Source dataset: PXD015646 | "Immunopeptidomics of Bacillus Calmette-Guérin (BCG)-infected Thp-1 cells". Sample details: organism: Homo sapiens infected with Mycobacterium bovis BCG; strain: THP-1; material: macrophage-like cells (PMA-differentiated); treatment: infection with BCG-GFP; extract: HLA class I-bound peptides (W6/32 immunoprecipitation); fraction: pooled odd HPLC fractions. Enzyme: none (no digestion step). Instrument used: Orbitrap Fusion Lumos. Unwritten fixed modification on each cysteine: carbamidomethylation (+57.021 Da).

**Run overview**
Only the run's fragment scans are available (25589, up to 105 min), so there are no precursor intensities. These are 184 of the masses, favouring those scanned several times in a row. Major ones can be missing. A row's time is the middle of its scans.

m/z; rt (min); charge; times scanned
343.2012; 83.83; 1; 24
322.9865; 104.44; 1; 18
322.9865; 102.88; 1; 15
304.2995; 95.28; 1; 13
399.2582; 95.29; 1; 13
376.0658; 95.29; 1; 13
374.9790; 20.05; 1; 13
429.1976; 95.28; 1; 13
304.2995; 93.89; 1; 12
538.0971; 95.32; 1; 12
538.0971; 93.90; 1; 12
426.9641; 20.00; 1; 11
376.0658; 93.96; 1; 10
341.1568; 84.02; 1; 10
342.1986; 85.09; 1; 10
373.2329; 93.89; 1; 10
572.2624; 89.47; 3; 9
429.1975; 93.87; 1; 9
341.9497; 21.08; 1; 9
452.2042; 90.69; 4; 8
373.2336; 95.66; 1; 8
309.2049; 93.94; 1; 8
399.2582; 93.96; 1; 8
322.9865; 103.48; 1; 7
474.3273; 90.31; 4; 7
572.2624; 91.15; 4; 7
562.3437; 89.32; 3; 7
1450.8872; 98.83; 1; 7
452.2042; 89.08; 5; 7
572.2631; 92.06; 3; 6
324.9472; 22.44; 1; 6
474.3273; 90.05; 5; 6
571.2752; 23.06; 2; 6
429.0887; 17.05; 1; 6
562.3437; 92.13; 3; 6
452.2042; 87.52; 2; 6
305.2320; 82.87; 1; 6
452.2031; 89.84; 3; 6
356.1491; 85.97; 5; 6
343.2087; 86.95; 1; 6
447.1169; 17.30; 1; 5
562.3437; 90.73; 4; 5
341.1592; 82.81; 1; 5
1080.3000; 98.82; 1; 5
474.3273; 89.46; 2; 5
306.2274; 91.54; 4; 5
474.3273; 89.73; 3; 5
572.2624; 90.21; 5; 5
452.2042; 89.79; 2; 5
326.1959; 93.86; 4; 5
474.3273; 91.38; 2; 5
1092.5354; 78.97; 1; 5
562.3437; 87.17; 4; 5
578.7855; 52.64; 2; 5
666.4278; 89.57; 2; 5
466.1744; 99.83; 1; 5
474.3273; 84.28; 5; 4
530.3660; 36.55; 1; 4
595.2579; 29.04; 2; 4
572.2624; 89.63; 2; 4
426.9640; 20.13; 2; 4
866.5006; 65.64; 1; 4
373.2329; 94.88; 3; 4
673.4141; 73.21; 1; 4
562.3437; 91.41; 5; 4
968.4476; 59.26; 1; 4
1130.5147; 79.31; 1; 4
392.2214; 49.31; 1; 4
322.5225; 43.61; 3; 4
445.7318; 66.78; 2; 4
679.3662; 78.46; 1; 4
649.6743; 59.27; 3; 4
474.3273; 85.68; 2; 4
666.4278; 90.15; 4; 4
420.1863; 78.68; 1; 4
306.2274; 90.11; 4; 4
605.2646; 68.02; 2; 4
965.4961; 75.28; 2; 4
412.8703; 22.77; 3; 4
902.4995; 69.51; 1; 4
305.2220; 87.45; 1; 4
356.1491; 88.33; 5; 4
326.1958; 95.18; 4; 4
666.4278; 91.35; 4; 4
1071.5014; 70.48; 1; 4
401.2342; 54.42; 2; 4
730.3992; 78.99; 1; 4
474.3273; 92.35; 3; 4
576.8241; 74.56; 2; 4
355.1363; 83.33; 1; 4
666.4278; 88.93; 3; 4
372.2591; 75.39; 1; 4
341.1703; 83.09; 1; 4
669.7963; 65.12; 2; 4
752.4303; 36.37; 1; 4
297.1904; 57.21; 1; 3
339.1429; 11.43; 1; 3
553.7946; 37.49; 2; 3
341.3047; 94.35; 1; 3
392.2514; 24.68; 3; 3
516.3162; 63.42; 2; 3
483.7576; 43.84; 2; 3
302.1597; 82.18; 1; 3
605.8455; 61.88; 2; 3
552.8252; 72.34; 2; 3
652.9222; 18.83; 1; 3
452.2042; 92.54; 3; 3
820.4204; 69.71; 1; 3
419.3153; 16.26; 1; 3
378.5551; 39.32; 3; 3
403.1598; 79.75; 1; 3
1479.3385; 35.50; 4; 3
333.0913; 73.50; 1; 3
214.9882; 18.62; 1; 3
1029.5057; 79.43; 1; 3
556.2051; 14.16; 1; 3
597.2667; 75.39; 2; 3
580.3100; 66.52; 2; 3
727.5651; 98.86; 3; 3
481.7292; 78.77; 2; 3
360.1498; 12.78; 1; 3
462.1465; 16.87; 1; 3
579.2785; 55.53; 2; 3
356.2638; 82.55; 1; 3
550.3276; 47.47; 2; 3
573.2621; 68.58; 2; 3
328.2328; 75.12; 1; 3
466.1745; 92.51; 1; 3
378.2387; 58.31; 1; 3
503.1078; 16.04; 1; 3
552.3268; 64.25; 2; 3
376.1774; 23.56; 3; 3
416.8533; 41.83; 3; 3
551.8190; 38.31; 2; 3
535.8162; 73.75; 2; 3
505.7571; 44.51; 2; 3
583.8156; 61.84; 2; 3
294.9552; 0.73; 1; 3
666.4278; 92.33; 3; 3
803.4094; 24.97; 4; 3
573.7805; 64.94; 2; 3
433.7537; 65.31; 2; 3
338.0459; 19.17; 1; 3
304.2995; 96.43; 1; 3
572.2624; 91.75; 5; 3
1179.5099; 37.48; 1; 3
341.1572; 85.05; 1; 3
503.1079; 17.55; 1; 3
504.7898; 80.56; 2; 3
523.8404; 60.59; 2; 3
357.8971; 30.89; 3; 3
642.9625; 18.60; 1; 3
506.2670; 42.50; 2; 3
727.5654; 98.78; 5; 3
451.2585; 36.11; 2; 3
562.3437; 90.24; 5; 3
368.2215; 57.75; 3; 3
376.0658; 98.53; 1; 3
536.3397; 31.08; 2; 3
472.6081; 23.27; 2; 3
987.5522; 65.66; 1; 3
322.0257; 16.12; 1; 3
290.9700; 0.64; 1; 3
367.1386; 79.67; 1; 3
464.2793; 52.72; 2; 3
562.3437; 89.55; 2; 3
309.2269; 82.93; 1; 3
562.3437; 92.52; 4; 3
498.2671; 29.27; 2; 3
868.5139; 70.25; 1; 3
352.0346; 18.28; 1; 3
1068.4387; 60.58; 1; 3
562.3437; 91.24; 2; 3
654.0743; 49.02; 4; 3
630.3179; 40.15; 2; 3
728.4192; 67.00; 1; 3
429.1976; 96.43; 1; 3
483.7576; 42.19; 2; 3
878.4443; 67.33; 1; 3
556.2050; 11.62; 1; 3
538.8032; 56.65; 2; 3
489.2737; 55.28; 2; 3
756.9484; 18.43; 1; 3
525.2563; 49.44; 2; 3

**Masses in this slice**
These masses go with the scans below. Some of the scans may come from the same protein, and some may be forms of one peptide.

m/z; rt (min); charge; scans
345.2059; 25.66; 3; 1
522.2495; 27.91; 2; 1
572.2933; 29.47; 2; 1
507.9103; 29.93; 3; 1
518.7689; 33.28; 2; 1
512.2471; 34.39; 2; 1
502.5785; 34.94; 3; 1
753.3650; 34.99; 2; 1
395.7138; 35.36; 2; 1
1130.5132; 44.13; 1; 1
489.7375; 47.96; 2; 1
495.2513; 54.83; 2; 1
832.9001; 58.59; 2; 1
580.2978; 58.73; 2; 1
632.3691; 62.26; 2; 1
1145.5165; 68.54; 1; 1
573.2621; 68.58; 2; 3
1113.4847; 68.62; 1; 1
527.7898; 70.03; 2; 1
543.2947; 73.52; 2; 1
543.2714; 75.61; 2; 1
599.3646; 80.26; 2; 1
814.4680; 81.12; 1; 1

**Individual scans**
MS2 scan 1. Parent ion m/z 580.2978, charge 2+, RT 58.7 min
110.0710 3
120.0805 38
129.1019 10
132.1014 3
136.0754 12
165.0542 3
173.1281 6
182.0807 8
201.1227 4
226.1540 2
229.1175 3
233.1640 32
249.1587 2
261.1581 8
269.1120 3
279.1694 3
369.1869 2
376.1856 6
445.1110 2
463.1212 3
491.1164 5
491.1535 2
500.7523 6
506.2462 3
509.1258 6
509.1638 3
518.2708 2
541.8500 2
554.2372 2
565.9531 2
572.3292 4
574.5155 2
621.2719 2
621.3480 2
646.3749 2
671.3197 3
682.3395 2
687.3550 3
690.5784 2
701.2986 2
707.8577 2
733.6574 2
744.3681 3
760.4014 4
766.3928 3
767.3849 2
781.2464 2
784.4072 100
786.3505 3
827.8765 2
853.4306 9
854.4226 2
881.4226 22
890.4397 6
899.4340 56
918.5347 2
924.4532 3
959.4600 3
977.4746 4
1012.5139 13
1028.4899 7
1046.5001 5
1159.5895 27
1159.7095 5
Putative IDs: {"FLDPDRHFL": "99%"}
Source protein: Protein FAM83H (FAM83H, Q6ZRV2, Homo sapiens)
Annotated peaks: 132.1014: y1 | 279.1694: y2 | 572.3292: y4 | 687.3550: y5 | 784.4072: y6 | 899.4340: y7 | 1012.5139: y8 | 261.1581: b2 | 376.1856: b3 | 744.3681: b6 | 881.4226: b7 | 1028.4899: b8 | 766.3928: y6-H2O | 767.3849: y6-NH3 | 233.1640: a2 | 853.4306: a7 | 1159.5895: p | 201.1227: LD-CO internal | 229.1175: LD internal | 369.1869: PDR internal | 506.2462: PDRH internal | 110.0710: H immonium | 120.0805: F immonium

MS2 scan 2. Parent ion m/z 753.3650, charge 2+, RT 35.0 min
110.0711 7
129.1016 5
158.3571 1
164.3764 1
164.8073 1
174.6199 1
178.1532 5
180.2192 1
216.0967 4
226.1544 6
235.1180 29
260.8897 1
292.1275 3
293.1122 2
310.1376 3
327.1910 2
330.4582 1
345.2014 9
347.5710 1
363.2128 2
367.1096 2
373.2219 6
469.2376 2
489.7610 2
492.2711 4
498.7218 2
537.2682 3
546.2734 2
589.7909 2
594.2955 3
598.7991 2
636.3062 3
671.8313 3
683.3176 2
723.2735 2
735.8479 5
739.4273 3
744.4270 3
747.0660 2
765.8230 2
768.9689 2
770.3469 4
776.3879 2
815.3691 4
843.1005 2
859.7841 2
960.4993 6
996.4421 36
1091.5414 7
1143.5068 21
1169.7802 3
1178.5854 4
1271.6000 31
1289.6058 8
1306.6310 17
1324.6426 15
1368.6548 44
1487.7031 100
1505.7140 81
Putative IDs: {"HPKFPEGGKMSQY": "99%"}
Source protein: NADH-cytochrome b5 reductase 1 (CYB5R1, Q9UHQ9, Homo sapiens)
Annotated peaks: 310.1376: y2 | 770.3469: y7 | 996.4421: y9 | 498.7218: y9²⁺ | 1143.5068: y10 | 1271.6000: y11 | 636.3062: y11²⁺ | 1368.6548: y12 | 235.1180: b2 | 363.2128: b3 | 489.7610: b9²⁺ | 598.7991: b11²⁺ | 1324.6426: b12 | 292.1275: y2-H2O | 293.1122: y2-NH3 | 345.2014: b3-H2O | 492.2711: b4-H2O | 960.4993: b9-H2O | 1091.5414: b10-H2O | 546.2734: b10-H2O²⁺ | 589.7909: b11-H2O²⁺ | 1306.6310: b12-H2O | 1505.7140: p | 216.0967: SQ internal | 226.1544: PK internal | 373.2219: PKF internal | 469.2376: PEGGK internal | 110.0711: H immonium

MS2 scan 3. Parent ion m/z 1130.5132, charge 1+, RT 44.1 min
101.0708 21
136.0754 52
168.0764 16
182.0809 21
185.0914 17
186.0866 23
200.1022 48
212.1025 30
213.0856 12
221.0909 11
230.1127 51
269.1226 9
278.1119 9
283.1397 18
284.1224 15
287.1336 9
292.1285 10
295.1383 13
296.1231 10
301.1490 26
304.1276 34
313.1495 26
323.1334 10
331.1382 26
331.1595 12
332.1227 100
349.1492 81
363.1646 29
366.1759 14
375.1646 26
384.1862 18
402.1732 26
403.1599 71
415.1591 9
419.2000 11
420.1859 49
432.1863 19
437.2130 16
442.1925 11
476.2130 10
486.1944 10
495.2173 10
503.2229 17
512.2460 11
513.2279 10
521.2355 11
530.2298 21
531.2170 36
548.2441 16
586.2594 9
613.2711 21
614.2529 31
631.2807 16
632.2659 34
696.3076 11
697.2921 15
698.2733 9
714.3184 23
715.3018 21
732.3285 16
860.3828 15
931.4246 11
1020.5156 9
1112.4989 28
Putative IDs: {"QGYAQTTQAY": "99%"}
Source protein: RNA-binding protein EWS (EWSR1, Q01844, Homo sapiens)
Annotated peaks: 182.0809: y1 | 186.0866: b2 | 349.1492: b3 | 420.1859: b4 | 548.2441: b5 | 363.1646: y3-H2O | 530.2298: b5-H2O | 531.2170: b5-NH3 | 631.2807: b6-H2O | 632.2659: b6-NH3 | 732.3285: b7-H2O | 860.3828: b8-H2O | 931.4246: b9-H2O | 101.0708: a1 | 1112.4989: p-H2O | 283.1397: AQT-H2O internal | 292.1285: GYA internal | 301.1490: AQT internal | 313.1495: QTT-H2O internal | 331.1595: QTT internal | 136.0754: Y immonium

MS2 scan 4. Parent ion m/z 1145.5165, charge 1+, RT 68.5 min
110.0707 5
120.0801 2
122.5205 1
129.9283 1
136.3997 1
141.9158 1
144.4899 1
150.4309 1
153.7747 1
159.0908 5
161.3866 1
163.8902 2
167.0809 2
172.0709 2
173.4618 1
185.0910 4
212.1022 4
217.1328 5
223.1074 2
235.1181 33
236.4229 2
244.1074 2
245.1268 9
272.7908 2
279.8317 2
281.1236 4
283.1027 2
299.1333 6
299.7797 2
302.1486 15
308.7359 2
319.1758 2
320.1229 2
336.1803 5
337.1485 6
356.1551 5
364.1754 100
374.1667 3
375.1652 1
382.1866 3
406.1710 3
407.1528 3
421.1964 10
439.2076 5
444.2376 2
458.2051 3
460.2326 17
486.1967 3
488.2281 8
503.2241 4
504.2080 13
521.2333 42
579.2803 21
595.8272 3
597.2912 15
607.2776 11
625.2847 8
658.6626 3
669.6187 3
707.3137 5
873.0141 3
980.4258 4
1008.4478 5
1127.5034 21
Putative IDs: {"HPFGWPSNGF": "99%"}
Source protein: Glutamine synthetase (GLUL, P15104, Homo sapiens)
Annotated peaks: 223.1074: y2 | 337.1485: y3 | 521.2333: y5 | 707.3137: y6 | 1008.4478: y9 | 235.1181: b2 | 382.1866: b3 | 439.2076: b4 | 625.2847: b5 | 980.4258: b9 | 406.1710: y4-H2O | 503.2241: y5-H2O | 504.2080: y5-NH3 | 607.2776: b5-H2O | 597.2912: a5 | 1127.5034: p-H2O | 281.1236: PSN-H2O internal | 299.1333: PSN internal | 302.1486: PFG internal | 356.1551: PSNG internal | 488.2281: PFGW internal | 110.0707: H immonium | 120.0801: F immonium | 159.0908: W immonium

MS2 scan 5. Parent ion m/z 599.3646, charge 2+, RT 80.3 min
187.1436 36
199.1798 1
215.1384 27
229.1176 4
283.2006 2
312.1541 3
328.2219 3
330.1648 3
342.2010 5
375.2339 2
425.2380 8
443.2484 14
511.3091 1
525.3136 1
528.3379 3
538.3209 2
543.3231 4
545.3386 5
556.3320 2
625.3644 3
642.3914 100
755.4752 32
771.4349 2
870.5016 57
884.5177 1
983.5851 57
Putative IDs: {"TIIDLPGITRV": "60%", "TLIDLPGITRV": "40%"}
Source protein: Interferon-induced GTP-binding protein Mx2 (MX2, P20592, Homo sapiens) (or a close relative)
Annotated peaks for the first candidate: 375.2339: y3 | 545.3386: y5 | 642.3914: y6 | 755.4752: y7 | 870.5016: y8 | 983.5851: y9 | 215.1384: b2 | 328.2219: b3 | 443.2484: b4 | 556.3320: b5 | 625.3644: y6-NH3 | 425.2380: b4-H2O | 538.3209: b5-H2O | 187.1436: a2 | 528.3379: a5 | 229.1176: ID internal | 342.2010: IID internal | 525.3136: PGITR internal

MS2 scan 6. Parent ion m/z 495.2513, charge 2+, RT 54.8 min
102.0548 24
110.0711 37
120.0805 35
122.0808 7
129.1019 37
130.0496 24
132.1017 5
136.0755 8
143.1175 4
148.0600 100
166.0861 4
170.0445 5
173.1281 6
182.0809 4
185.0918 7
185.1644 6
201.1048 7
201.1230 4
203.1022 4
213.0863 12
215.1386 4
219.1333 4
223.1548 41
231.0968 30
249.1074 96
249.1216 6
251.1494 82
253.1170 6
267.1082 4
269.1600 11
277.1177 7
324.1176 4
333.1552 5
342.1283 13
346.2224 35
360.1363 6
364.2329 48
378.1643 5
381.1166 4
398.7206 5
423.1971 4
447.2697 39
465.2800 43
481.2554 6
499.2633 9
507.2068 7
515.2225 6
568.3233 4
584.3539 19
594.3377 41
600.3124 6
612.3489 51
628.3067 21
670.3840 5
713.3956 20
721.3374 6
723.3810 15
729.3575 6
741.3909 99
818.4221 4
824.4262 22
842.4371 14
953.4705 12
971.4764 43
Putative IDs: no peptide assigned

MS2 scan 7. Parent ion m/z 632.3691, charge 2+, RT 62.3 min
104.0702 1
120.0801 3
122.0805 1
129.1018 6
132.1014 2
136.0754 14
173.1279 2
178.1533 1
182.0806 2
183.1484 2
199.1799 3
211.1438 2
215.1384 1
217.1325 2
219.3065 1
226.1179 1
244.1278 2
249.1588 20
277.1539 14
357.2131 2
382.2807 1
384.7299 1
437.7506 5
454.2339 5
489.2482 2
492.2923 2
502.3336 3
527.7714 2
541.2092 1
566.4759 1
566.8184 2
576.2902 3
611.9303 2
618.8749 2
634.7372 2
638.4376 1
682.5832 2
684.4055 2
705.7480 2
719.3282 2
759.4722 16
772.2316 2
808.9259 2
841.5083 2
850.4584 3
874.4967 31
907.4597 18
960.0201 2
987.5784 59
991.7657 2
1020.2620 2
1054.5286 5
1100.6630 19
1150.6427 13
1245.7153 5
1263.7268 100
Putative IDs: {"YLLDKETLRL": "99%"}
Source protein: Protein zer-1 homolog (ZER1, Q7Z7L7, Homo sapiens)
Annotated peaks: 132.1014: y1 | 502.3336: y4 | 759.4722: y6 | 874.4967: y7 | 437.7506: y7²⁺ | 987.5784: y8 | 1100.6630: y9 | 277.1539: b2 | 566.8184: b9²⁺ | 249.1588: a2 | 1263.7268: p | 215.1384: TL internal | 244.1278: DK internal | 357.2131: LDK internal | 136.0754: Y immonium

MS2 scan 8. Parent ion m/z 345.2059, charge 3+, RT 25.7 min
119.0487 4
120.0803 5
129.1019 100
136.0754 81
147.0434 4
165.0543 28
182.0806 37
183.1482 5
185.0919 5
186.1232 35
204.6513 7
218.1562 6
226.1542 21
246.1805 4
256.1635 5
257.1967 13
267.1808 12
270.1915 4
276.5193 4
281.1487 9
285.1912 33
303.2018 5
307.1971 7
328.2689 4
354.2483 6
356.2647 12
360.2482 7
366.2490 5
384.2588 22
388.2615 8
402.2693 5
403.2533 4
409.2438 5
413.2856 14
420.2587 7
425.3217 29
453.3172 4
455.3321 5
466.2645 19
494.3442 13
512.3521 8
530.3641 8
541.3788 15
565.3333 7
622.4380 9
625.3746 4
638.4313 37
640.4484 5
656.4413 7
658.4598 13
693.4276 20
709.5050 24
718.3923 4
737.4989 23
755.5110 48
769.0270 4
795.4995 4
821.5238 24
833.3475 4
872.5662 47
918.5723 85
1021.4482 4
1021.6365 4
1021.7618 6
Putative IDs: {"DPKKVGKVY": "99%"}
Source protein: Mitogen-activated protein kinase-binding protein 1 (MAPKBP1, O60336, Homo sapiens)
Annotated peaks: 182.0806: y1 | 281.1487: y2 | 409.2438: y3 | 466.2645: y4 | 565.3333: y5 | 693.4276: y6 | 821.5238: y7 | 918.5723: y8 | 185.0919: a2 | 285.1912: KVG internal | 354.2483: PKK internal | 356.2647: KKV internal | 384.2588: VGKV internal | 413.2856: KKVG internal | 453.3172: PKKV internal | 638.4313: PKKVGK internal | 136.0754: Y immonium

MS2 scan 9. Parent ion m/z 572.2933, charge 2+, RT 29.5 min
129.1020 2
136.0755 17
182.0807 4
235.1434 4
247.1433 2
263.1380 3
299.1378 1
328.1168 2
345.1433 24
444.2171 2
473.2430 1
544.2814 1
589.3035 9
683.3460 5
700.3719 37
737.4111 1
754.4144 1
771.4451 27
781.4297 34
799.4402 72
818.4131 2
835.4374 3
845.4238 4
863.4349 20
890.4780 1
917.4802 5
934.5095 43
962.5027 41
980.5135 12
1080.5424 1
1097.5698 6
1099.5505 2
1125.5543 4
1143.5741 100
Putative IDs: {"TGREQKVYY": "99%"}
Source protein: Tuftelin-interacting protein 11 (TFIP11, Q9UBB9, Homo sapiens)
Annotated peaks: 182.0807: y1 | 345.1433: y2 | 444.2171: b4 | 700.3719: b6 | 799.4402: b7 | 962.5027: b8 | 683.3460: b6-NH3 | 781.4297: b7-H2O | 473.2430: b8-NH3²⁺ | 771.4451: a7 | 934.5095: a8 | 1143.5741: p | 235.1434: VY-CO internal | 263.1380: VY internal | 136.0755: Y immonium

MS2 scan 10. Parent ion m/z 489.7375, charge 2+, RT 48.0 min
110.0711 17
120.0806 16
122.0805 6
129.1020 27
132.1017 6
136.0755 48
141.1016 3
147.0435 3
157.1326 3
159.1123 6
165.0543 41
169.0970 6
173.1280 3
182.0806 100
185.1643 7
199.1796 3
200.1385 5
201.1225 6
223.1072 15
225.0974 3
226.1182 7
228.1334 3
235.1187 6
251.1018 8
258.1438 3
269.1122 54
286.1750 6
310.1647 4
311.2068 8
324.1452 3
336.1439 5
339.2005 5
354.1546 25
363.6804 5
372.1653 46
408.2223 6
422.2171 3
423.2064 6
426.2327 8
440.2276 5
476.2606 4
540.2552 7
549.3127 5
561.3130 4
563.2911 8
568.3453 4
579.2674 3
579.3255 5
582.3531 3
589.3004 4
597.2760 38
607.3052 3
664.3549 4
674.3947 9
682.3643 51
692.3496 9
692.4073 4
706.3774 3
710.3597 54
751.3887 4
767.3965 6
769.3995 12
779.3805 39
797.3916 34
Putative IDs: {"FSHPAGLSY": "99%"}
Source protein: Integrin alpha-X (ITGAX, P20702, Homo sapiens)
Annotated peaks: 182.0806: y1 | 269.1122: y2 | 607.3052: y6 | 372.1653: b3 | 540.2552: b5 | 597.2760: b6 | 710.3597: b7 | 797.3916: b8 | 251.1018: y2-H2O | 589.3004: y6-H2O | 363.6804: y7-H2O²⁺ | 354.1546: b3-H2O | 579.2674: b6-H2O | 692.3496: b7-H2O | 779.3805: b8-H2O | 682.3643: a7 | 769.3995: a8 | 141.1016: PA-CO internal | 169.0970: PA internal | 173.1280: LS-CO internal | 201.1225: LS internal | 225.0974: SH internal | 226.1182: PAG internal | 235.1187: HP internal | 258.1438: GLS internal | 339.2005: PAGL internal | 426.2327: PAGLS internal | 110.0711: H immonium | 120.0806: F immonium | 136.0755: Y immonium

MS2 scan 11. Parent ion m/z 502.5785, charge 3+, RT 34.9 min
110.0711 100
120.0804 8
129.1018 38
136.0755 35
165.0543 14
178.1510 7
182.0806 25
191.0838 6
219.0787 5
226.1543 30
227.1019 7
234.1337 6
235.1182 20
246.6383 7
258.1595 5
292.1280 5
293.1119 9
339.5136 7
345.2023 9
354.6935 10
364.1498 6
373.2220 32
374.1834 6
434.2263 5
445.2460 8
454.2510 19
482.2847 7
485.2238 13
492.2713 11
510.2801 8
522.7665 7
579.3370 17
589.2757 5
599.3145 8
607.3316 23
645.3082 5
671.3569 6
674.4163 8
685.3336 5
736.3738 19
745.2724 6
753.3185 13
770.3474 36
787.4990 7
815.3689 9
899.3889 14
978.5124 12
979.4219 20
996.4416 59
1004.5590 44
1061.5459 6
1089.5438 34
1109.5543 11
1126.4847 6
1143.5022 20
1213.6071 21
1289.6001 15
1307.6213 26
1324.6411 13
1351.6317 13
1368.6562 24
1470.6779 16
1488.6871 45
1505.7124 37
The same neutral mass as scan 2, in a different charge state and at about the same time. Shared peaks include scan 2's b2, b12, y7, y9, y10 and y12.
Putative IDs: {"HPKFPEGGKMSQY": "99%"}
Source protein: NADH-cytochrome b5 reductase 1 (CYB5R1, Q9UHQ9, Homo sapiens)
Annotated peaks: 182.0806: y1 | 770.3474: y7 | 899.3889: y8 | 996.4416: y9 | 1143.5022: y10 | 1368.6562: y12 | 235.1182: b2 | 510.2801: b4 | 607.3316: b5 | 736.3738: b6 | 978.5124: b9 | 1109.5543: b10 | 1324.6411: b12 | 292.1280: y2-H2O | 293.1119: y2-NH3 | 753.3185: y7-NH3 | 979.4219: y9-NH3 | 1126.4847: y10-NH3 | 1351.6317: y12-NH3 | 345.2023: b3-H2O | 492.2713: b4-H2O | 246.6383: b4-H2O²⁺ | 1307.6213: b12-NH3 | 482.2847: a4 | 579.3370: a5 | 1505.7124: p | 191.0838: MS-CO internal | 219.0787: MS internal | 226.1543: PK internal | 227.1019: PE internal | 373.2220: PKF internal | 374.1834: GGKM internal | 599.3145: PKFPE internal | 110.0711: H immonium | 120.0804: F immonium | 136.0755: Y immonium

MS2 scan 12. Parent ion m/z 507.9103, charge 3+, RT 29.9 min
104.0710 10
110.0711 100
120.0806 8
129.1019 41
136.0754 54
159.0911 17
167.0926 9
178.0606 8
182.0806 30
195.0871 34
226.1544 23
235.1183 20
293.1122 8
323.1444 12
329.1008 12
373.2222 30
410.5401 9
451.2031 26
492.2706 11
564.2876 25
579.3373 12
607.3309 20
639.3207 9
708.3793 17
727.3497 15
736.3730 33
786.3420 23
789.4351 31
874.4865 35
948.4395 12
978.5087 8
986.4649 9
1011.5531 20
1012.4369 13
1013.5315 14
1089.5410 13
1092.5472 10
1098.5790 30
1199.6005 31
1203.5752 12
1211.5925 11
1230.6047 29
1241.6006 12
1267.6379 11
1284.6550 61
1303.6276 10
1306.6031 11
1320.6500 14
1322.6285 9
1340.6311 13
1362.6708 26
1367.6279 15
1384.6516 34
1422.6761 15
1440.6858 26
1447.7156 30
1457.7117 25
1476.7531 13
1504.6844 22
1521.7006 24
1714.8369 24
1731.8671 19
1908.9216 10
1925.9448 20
Relative to scan 2, this peptide measures about 15.99 Da heavier. Recurring here: that scan's b2. Moved by the same mass: scan 2's b12 to 1340.6311, y7 to 786.3420, y9 to 1012.4369, y12 to 1384.6516.
Putative IDs: {"HPKFPEGGKM[Oxidation]SQY": "99%"}
Source protein: NADH-cytochrome b5 reductase 1 (CYB5R1, Q9UHQ9, Homo sapiens)
Annotated peaks: 182.0806: y1 | 786.3420: y7 | 1012.4369: y9 | 1384.6516: y12 | 235.1183: b2 | 607.3309: b5 | 736.3730: b6 | 978.5087: b9 | 1340.6311: b12 | 293.1122: y2-NH3 | 948.4395: y9-CH4SO | 1320.6500: y12-CH4SO | 1367.6279: y12-NH3 | 492.2706: b4-H2O | 1322.6285: b12-H2O | 579.3373: a5 | 708.3793: a6 | 1521.7006: p | 373.2222: PKF internal | 110.0711: H immonium | 120.0806: F immonium | 136.0754: Y immonium

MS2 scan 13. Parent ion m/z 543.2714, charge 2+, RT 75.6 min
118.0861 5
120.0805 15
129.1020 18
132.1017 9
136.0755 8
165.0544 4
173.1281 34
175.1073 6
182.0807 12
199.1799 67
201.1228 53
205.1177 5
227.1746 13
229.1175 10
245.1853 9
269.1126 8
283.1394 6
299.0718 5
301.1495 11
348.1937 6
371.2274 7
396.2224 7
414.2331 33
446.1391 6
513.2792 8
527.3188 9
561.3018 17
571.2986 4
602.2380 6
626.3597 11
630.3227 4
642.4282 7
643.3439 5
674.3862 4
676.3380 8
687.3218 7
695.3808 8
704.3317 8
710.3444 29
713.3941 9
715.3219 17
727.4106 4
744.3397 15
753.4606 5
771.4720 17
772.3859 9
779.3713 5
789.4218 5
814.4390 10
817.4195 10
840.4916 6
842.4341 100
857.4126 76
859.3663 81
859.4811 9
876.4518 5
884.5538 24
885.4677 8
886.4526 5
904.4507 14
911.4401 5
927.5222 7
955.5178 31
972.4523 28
Putative IDs: no confident match

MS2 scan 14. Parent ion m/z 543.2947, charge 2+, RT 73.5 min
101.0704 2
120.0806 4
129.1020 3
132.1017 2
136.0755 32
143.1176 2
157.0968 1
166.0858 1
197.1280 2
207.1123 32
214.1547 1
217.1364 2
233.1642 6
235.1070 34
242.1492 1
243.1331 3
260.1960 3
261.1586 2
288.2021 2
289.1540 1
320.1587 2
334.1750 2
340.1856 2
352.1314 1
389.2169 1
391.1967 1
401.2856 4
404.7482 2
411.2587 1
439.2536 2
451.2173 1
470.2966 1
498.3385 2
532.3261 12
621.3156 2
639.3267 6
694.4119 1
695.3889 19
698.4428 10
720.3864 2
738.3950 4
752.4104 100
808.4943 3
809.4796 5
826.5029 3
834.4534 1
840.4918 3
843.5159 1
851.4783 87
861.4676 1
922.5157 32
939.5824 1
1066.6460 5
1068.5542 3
Putative IDs: {"YAVGYMLRL": "99%"}
Source protein: Chitinase-3-like protein 1 (CHI3L1, P36222, Homo sapiens)
Annotated peaks: 132.1017: y1 | 288.2021: y2 | 401.2856: y3 | 532.3261: y4 | 695.3889: y5 | 752.4104: y6 | 851.4783: y7 | 922.5157: y8 | 235.1070: b2 | 334.1750: b3 | 391.1967: b4 | 834.4534: y7-NH3 | 207.1123: a2 | 129.1020: VG-CO internal | 157.0968: VG internal | 320.1587: VGY internal | 352.1314: GYM internal | 136.0755: Y immonium
Apparently also in the isolation window: FLQPELVKL, 2+, precursor 543.83. Ions: 260.1960: y2 | 261.1586: b2 | 389.2169: b3 | 698.4428: y6 | 826.5029: y7 | 939.5824: y8

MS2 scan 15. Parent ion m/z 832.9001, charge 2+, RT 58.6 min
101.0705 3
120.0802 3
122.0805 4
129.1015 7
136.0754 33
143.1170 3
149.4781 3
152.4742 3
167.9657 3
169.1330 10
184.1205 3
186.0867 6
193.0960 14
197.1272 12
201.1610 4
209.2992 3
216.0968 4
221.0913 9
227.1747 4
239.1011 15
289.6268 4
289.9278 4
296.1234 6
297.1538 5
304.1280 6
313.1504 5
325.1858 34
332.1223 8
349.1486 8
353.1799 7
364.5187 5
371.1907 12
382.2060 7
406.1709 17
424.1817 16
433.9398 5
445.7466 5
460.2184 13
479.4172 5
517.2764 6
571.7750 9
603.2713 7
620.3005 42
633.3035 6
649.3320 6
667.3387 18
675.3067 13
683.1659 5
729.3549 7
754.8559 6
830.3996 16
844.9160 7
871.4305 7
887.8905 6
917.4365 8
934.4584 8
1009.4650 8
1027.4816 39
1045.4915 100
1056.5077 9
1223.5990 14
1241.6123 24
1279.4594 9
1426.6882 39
Putative IDs: {"TPTAPQAYSQPVQGYG": "99%"}
Source protein: RNA-binding protein EWS (EWSR1, Q01844, Homo sapiens)
Annotated peaks: 239.1011: y2 | 296.1234: y3 | 424.1817: y4 | 620.3005: y6 | 371.1907: b4 | 667.3387: b7 | 830.3996: b8 | 917.4365: b9 | 1045.4915: b10 | 1241.6123: b12 | 1426.6882: b14 | 221.0913: y2-H2O | 406.1709: y4-H2O | 603.2713: y6-NH3 | 353.1799: b4-H2O | 649.3320: b7-H2O | 1027.4816: b10-H2O | 1223.5990: b12-H2O | 169.1330: PV-CO internal | 186.0867: QG internal | 197.1272: PV internal | 216.0968: SQ internal | 297.1538: APQ internal | 313.1504: SQP internal | 325.1858: QPV internal | 349.1486: QGY internal | 382.2060: PVQG internal | 460.2184: PQAY internal | 675.3067: PQAYSQ internal | 101.0705: Q immonium | 136.0754: Y immonium

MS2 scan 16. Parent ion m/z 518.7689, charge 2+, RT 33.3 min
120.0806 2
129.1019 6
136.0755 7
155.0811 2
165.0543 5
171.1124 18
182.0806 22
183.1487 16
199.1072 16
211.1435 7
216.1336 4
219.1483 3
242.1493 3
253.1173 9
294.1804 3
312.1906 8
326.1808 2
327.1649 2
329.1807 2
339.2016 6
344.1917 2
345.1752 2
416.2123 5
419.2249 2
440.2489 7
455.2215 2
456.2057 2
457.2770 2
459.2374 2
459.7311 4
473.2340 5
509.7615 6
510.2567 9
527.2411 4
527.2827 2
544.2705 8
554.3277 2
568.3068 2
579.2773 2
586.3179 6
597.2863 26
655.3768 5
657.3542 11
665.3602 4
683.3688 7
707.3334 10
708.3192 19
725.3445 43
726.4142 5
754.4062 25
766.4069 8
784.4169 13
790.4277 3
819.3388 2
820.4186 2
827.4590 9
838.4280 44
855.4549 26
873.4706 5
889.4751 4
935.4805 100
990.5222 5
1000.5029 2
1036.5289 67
Putative IDs: {"TPIQSKEAY": "99%"}
Source protein: Adenylate kinase 4, mitochondrial (AK4, P27144, Homo sapiens)
Annotated peaks: 182.0806: y1 | 253.1173: y2 | 510.2567: y4 | 597.2863: y5 | 725.3445: y6 | 838.4280: y7 | 935.4805: y8 | 199.1072: b2 | 312.1906: b3 | 440.2489: b4 | 527.2827: b5 | 655.3768: b6 | 784.4169: b7 | 855.4549: b8 | 579.2773: y5-H2O | 707.3334: y6-H2O | 708.3192: y6-NH3 | 820.4186: y7-H2O | 459.2374: y8-H2O²⁺ | 459.7311: y8-NH3²⁺ | 294.1804: b3-H2O | 766.4069: b7-H2O | 419.2249: b8-H2O²⁺ | 171.1124: a2 | 827.4590: a8 | 509.7615: p-H2O²⁺ | 1036.5289: p | 183.1487: PI-CO internal | 211.1435: PI internal | 216.1336: SK internal | 242.1493: IQ internal | 326.1808: QSK-H2O internal | 327.1649: SKE-H2O internal | 329.1807: IQS internal | 339.2016: PIQ internal | 344.1917: QSK internal | 345.1752: SKE internal | 416.2123: SKEA internal | 457.2770: IQSK internal | 473.2340: QSKE internal | 554.3277: PIQSK internal | 683.3688: PIQSKE internal | 136.0755: Y immonium

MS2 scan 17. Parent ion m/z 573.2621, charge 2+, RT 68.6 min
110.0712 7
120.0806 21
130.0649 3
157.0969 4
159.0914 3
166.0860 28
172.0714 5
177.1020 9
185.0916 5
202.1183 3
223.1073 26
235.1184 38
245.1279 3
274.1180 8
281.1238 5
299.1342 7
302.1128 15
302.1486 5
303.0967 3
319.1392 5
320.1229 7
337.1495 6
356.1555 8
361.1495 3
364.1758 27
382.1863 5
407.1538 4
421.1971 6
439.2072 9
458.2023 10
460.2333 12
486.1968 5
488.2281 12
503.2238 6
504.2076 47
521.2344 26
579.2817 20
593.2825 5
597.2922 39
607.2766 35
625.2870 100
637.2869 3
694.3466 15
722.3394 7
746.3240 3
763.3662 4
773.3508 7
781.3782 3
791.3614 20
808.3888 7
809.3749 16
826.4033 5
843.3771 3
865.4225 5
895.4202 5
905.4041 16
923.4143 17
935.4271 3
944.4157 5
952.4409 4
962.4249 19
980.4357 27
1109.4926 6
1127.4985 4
The same neutral mass as scan 4, in a different charge state and at about the same time. Shared peaks include scan 4's b2, b3, b4, b5, b9, y2, y3 and y5.
Putative IDs: {"HPFGWPSNGF": "99%"}
Source protein: Glutamine synthetase (GLUL, P15104, Homo sapiens)
Annotated peaks: 166.0860: y1 | 223.1073: y2 | 337.1495: y3 | 521.2344: y5 | 235.1184: b2 | 382.1863: b3 | 439.2072: b4 | 625.2870: b5 | 722.3394: b6 | 809.3749: b7 | 923.4143: b8 | 980.4357: b9 | 319.1392: y3-H2O | 320.1229: y3-NH3 | 407.1538: y4-NH3 | 503.2238: y5-H2O | 504.2076: y5-NH3 | 746.3240: y7-H2O | 364.1758: b3-H2O | 421.1971: b4-H2O | 607.2766: b5-H2O | 791.3614: b7-H2O | 905.4041: b8-H2O | 962.4249: b9-H2O | 597.2922: a5 | 694.3466: a6 | 781.3782: a7 | 895.4202: a8 | 952.4409: a9 | 157.0969: PS-CO internal | 172.0714: NG internal | 185.0916: PS internal | 245.1279: PF internal | 281.1238: PSN-H2O internal | 299.1342: PSN internal | 302.1486: PFG internal | 356.1555: PSNG internal | 488.2281: PFGW internal | 110.0712: H immonium | 120.0806: F immonium | 159.0914: W immonium

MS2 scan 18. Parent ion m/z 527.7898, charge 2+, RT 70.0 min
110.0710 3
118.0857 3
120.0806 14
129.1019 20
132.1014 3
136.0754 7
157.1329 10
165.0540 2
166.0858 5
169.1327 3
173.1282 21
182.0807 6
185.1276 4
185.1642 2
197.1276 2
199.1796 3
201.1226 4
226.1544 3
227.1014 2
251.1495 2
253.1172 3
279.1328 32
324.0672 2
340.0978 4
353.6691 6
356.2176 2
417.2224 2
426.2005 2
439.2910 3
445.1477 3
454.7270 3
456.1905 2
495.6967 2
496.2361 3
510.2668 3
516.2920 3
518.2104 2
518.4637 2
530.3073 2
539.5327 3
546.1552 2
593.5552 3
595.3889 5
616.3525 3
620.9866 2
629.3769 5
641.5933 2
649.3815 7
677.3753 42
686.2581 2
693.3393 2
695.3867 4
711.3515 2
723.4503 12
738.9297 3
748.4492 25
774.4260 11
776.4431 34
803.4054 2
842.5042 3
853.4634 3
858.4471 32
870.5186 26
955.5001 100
Putative IDs: no reliable match

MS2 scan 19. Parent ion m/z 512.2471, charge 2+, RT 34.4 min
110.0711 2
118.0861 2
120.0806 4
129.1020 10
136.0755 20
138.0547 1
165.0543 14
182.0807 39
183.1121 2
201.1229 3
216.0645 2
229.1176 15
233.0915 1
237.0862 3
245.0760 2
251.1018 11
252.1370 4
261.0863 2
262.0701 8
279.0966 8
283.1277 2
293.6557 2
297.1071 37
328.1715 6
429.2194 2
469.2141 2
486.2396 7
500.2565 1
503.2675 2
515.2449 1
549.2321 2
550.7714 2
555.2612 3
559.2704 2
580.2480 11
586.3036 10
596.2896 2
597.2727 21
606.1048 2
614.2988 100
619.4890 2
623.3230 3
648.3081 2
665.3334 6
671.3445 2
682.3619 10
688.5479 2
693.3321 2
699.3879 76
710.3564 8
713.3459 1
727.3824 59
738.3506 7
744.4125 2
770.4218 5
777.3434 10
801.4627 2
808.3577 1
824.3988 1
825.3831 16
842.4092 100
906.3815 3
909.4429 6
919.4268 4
Putative IDs: {"NGRTGQIDY": "99%"}
Source protein: Apoptotic protease-activating factor 1 (APAF1, O14727, Homo sapiens)
Annotated peaks: 182.0807: y1 | 297.1071: y2 | 909.4429: y8 | 328.1715: b3 | 429.2194: b4 | 486.2396: b5 | 614.2988: b6 | 727.3824: b7 | 842.4092: b8 | 279.0966: y2-H2O | 469.2141: b5-NH3 | 596.2896: b6-H2O | 597.2727: b6-NH3 | 710.3564: b7-NH3 | 824.3988: b8-H2O | 825.3831: b8-NH3 | 586.3036: a6 | 699.3879: a7 | 201.1229: ID-CO internal | 229.1176: ID internal | 136.0755: Y immonium

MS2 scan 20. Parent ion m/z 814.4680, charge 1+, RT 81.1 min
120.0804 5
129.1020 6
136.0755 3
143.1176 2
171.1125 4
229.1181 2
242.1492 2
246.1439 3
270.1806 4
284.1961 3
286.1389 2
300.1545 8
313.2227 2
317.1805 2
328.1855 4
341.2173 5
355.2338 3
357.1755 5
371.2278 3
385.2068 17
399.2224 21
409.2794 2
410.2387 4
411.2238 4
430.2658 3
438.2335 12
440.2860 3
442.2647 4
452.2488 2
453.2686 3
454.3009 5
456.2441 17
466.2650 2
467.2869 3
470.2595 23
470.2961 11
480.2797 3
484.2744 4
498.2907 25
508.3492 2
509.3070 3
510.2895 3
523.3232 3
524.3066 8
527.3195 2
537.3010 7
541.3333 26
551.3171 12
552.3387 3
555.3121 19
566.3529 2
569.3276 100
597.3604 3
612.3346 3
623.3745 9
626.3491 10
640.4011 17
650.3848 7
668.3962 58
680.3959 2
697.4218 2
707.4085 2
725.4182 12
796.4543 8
Putative IDs: {"GLVDLAVGA": "99%"}
Source protein: Integrin alpha-X (ITGAX, P20702, Homo sapiens)
Annotated peaks: 246.1439: y3 | 317.1805: y4 | 430.2658: y5 | 171.1125: b2 | 270.1806: b3 | 385.2068: b4 | 498.2907: b5 | 569.3276: b6 | 668.3962: b7 | 725.4182: b8 | 626.3491: y7-H2O | 480.2797: b5-H2O | 551.3171: b6-H2O | 650.3848: b7-H2O | 707.4085: b8-H2O | 143.1176: a2 | 470.2961: a5 | 541.3333: a6 | 640.4011: a7 | 697.4218: a8 | 796.4543: p-H2O | 229.1181: DL internal | 284.1961: LAV internal | 300.1545: DLA internal | 328.1855: LVD internal | 341.2173: LAVG internal | 399.2224: VDLA internal

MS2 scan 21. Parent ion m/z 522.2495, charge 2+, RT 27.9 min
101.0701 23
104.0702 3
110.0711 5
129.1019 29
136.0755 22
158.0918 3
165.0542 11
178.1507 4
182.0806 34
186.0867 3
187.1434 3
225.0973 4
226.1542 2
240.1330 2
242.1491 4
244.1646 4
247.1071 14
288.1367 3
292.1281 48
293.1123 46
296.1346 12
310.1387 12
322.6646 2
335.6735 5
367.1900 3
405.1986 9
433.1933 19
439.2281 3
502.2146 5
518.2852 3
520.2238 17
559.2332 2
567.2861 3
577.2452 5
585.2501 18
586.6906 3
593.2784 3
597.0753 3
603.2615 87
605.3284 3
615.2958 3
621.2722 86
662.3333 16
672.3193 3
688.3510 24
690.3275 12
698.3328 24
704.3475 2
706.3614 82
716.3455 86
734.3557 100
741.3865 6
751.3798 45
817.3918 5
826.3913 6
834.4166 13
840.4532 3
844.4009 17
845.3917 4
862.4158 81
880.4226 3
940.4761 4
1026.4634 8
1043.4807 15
Putative IDs: {"TGHHSTIQY": "99%"}
Source protein: Apoptotic protease-activating factor 1 (APAF1, O14727, Homo sapiens)
Annotated peaks: 182.0806: y1 | 310.1387: y2 | 296.1346: b3 | 433.1933: b4 | 520.2238: b5 | 621.2722: b6 | 734.3557: b7 | 862.4158: b8 | 292.1281: y2-H2O | 293.1123: y2-NH3 | 502.2146: b5-H2O | 603.2615: b6-H2O | 716.3455: b7-H2O | 844.4009: b8-H2O | 845.3917: b8-NH3 | 405.1986: a4 | 593.2784: a6 | 706.3614: a7 | 834.4166: a8 | 1043.4807: p | 225.0973: HS internal | 242.1491: IQ internal | 439.2281: HSTI internal | 101.0701: Q immonium | 110.0711: H immonium | 136.0755: Y immonium

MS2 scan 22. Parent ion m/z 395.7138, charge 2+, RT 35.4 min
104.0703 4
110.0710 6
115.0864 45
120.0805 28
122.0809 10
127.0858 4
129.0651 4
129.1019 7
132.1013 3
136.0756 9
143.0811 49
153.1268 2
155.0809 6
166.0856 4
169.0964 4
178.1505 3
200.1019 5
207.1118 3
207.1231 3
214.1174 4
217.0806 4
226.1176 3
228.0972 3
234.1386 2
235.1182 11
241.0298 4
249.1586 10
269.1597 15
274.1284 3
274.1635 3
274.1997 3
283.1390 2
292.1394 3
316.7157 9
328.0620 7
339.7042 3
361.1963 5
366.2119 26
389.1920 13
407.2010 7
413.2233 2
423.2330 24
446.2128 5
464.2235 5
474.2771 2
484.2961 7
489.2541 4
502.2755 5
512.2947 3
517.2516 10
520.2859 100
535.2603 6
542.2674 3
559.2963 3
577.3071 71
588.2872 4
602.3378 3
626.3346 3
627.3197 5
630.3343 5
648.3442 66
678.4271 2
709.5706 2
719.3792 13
Putative IDs: {"AAAGPGPHL": "99%"}
Source protein: Zinc finger protein ZIC 5 (ZIC5, Q96T25, Homo sapiens)
Annotated peaks: 132.1013: y1 | 269.1597: y2 | 366.2119: y3 | 423.2330: y4 | 520.2859: y5 | 577.3071: y6 | 648.3442: y7 | 719.3792: y8 | 143.0811: b2 | 214.1174: b3 | 407.2010: b6-H2O | 115.0864: a2 | 127.0858: GP-CO internal | 129.0651: AG internal | 155.0809: GP internal | 200.1019: AAG internal | 207.1231: PH-CO internal | 226.1176: AGP internal | 235.1182: PH internal | 283.1390: AGPG internal | 292.1394: GPH internal | 389.1920: PGPH internal | 110.0710: H immonium

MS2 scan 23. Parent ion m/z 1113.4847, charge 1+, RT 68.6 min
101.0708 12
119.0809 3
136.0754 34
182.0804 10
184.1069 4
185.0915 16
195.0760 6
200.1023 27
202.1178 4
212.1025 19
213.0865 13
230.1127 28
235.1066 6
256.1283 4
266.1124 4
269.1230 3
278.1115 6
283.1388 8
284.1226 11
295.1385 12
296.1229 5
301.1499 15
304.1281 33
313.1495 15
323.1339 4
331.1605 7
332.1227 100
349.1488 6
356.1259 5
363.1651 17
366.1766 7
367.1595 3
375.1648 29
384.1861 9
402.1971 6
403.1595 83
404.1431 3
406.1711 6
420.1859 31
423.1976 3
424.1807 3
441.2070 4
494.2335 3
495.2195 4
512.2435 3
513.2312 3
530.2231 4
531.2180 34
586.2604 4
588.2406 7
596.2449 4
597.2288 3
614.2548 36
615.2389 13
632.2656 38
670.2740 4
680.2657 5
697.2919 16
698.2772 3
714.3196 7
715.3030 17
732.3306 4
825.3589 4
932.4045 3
Against scan 3, the neutral mass is about 17.03 Da lighter. The peaks in common include that scan's y1. Moved by the same mass: scan 3's b3 to 332.1227, b4 to 403.1595, b5 to 531.2180.
Putative IDs: {"[Gln->pyro-Glu]-QGYAQTTQAY": "99%"}
Source protein: RNA-binding protein EWS (EWSR1, Q01844, Homo sapiens)
Annotated peaks: 182.0804: y1 | 332.1227: b3 | 403.1595: b4 | 531.2180: b5 | 632.2656: b6 | 932.4045: b9 | 235.1066: y2-H2O | 363.1651: y3-H2O | 614.2548: b6-H2O | 615.2389: b6-NH3 | 715.3030: b7-H2O | 304.1281: a3 | 375.1648: a4 | 200.1023: AQ internal | 202.1178: QT-CO internal | 212.1025: QT-H2O internal | 230.1127: QT internal | 283.1388: AQT-H2O internal | 301.1499: AQT internal | 313.1495: QTT-H2O internal | 331.1605: QTT internal | 402.1971: AQTT internal | 420.1859: GYAQ internal | 101.0708: Q immonium | 136.0754: Y immonium

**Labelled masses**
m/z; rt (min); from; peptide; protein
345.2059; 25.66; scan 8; DPKKVGKVY; MAPKBP1
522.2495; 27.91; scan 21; TGHHSTIQY; APAF1
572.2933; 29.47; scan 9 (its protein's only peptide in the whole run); TGREQKVYY; TFIP11 (rests on one peptide)
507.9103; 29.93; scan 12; HPKFPEGGKM[Oxidation]SQY; CYB5R1
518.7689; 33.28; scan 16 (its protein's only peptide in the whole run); TPIQSKEAY; AK4 (rests on one peptide)
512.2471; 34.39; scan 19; NGRTGQIDY; APAF1
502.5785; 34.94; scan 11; HPKFPEGGKMSQY; CYB5R1
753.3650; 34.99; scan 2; HPKFPEGGKMSQY; CYB5R1
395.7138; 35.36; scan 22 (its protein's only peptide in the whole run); AAAGPGPHL; ZIC5 (rests on one peptide)
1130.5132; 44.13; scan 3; QGYAQTTQAY; EWSR1
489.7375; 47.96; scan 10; FSHPAGLSY; ITGAX
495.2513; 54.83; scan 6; unassigned; -
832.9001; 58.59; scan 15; TPTAPQAYSQPVQGYG; EWSR1
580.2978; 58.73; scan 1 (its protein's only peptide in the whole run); FLDPDRHFL; FAM83H (rests on one peptide)
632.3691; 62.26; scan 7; YLLDKETLRL; ZER1
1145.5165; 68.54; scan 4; HPFGWPSNGF; GLUL
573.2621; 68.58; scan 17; HPFGWPSNGF; GLUL
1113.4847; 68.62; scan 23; [Gln->pyro-Glu]-QGYAQTTQAY; EWSR1
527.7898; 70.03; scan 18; unassigned; -
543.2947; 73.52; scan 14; YAVGYMLRL; CHI3L1
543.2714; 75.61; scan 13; unassigned; -
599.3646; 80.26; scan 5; TIIDLPGITRV (I or L uncertain); MX2 (or a close relative)
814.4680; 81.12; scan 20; GLVDLAVGA; ITGAX

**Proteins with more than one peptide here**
- Scans 3, 15 and 23: 2 peptides of RNA-binding protein EWS (EWSR1, Q01844, Homo sapiens). These scans cover residues 27-36 and 79-94 of its 656 residues.
- Scans 10 and 20: 2 peptides of Integrin alpha-X (ITGAX, P20702, Homo sapiens). These scans cover residues 598-606 and 821-829 of its 1163 residues.
- Scans 19 and 21: 2 peptides of Apoptotic protease-activating factor 1 (APAF1, O14727, Homo sapiens). These scans cover residues 837-845 and 950-958 of its 1248 residues.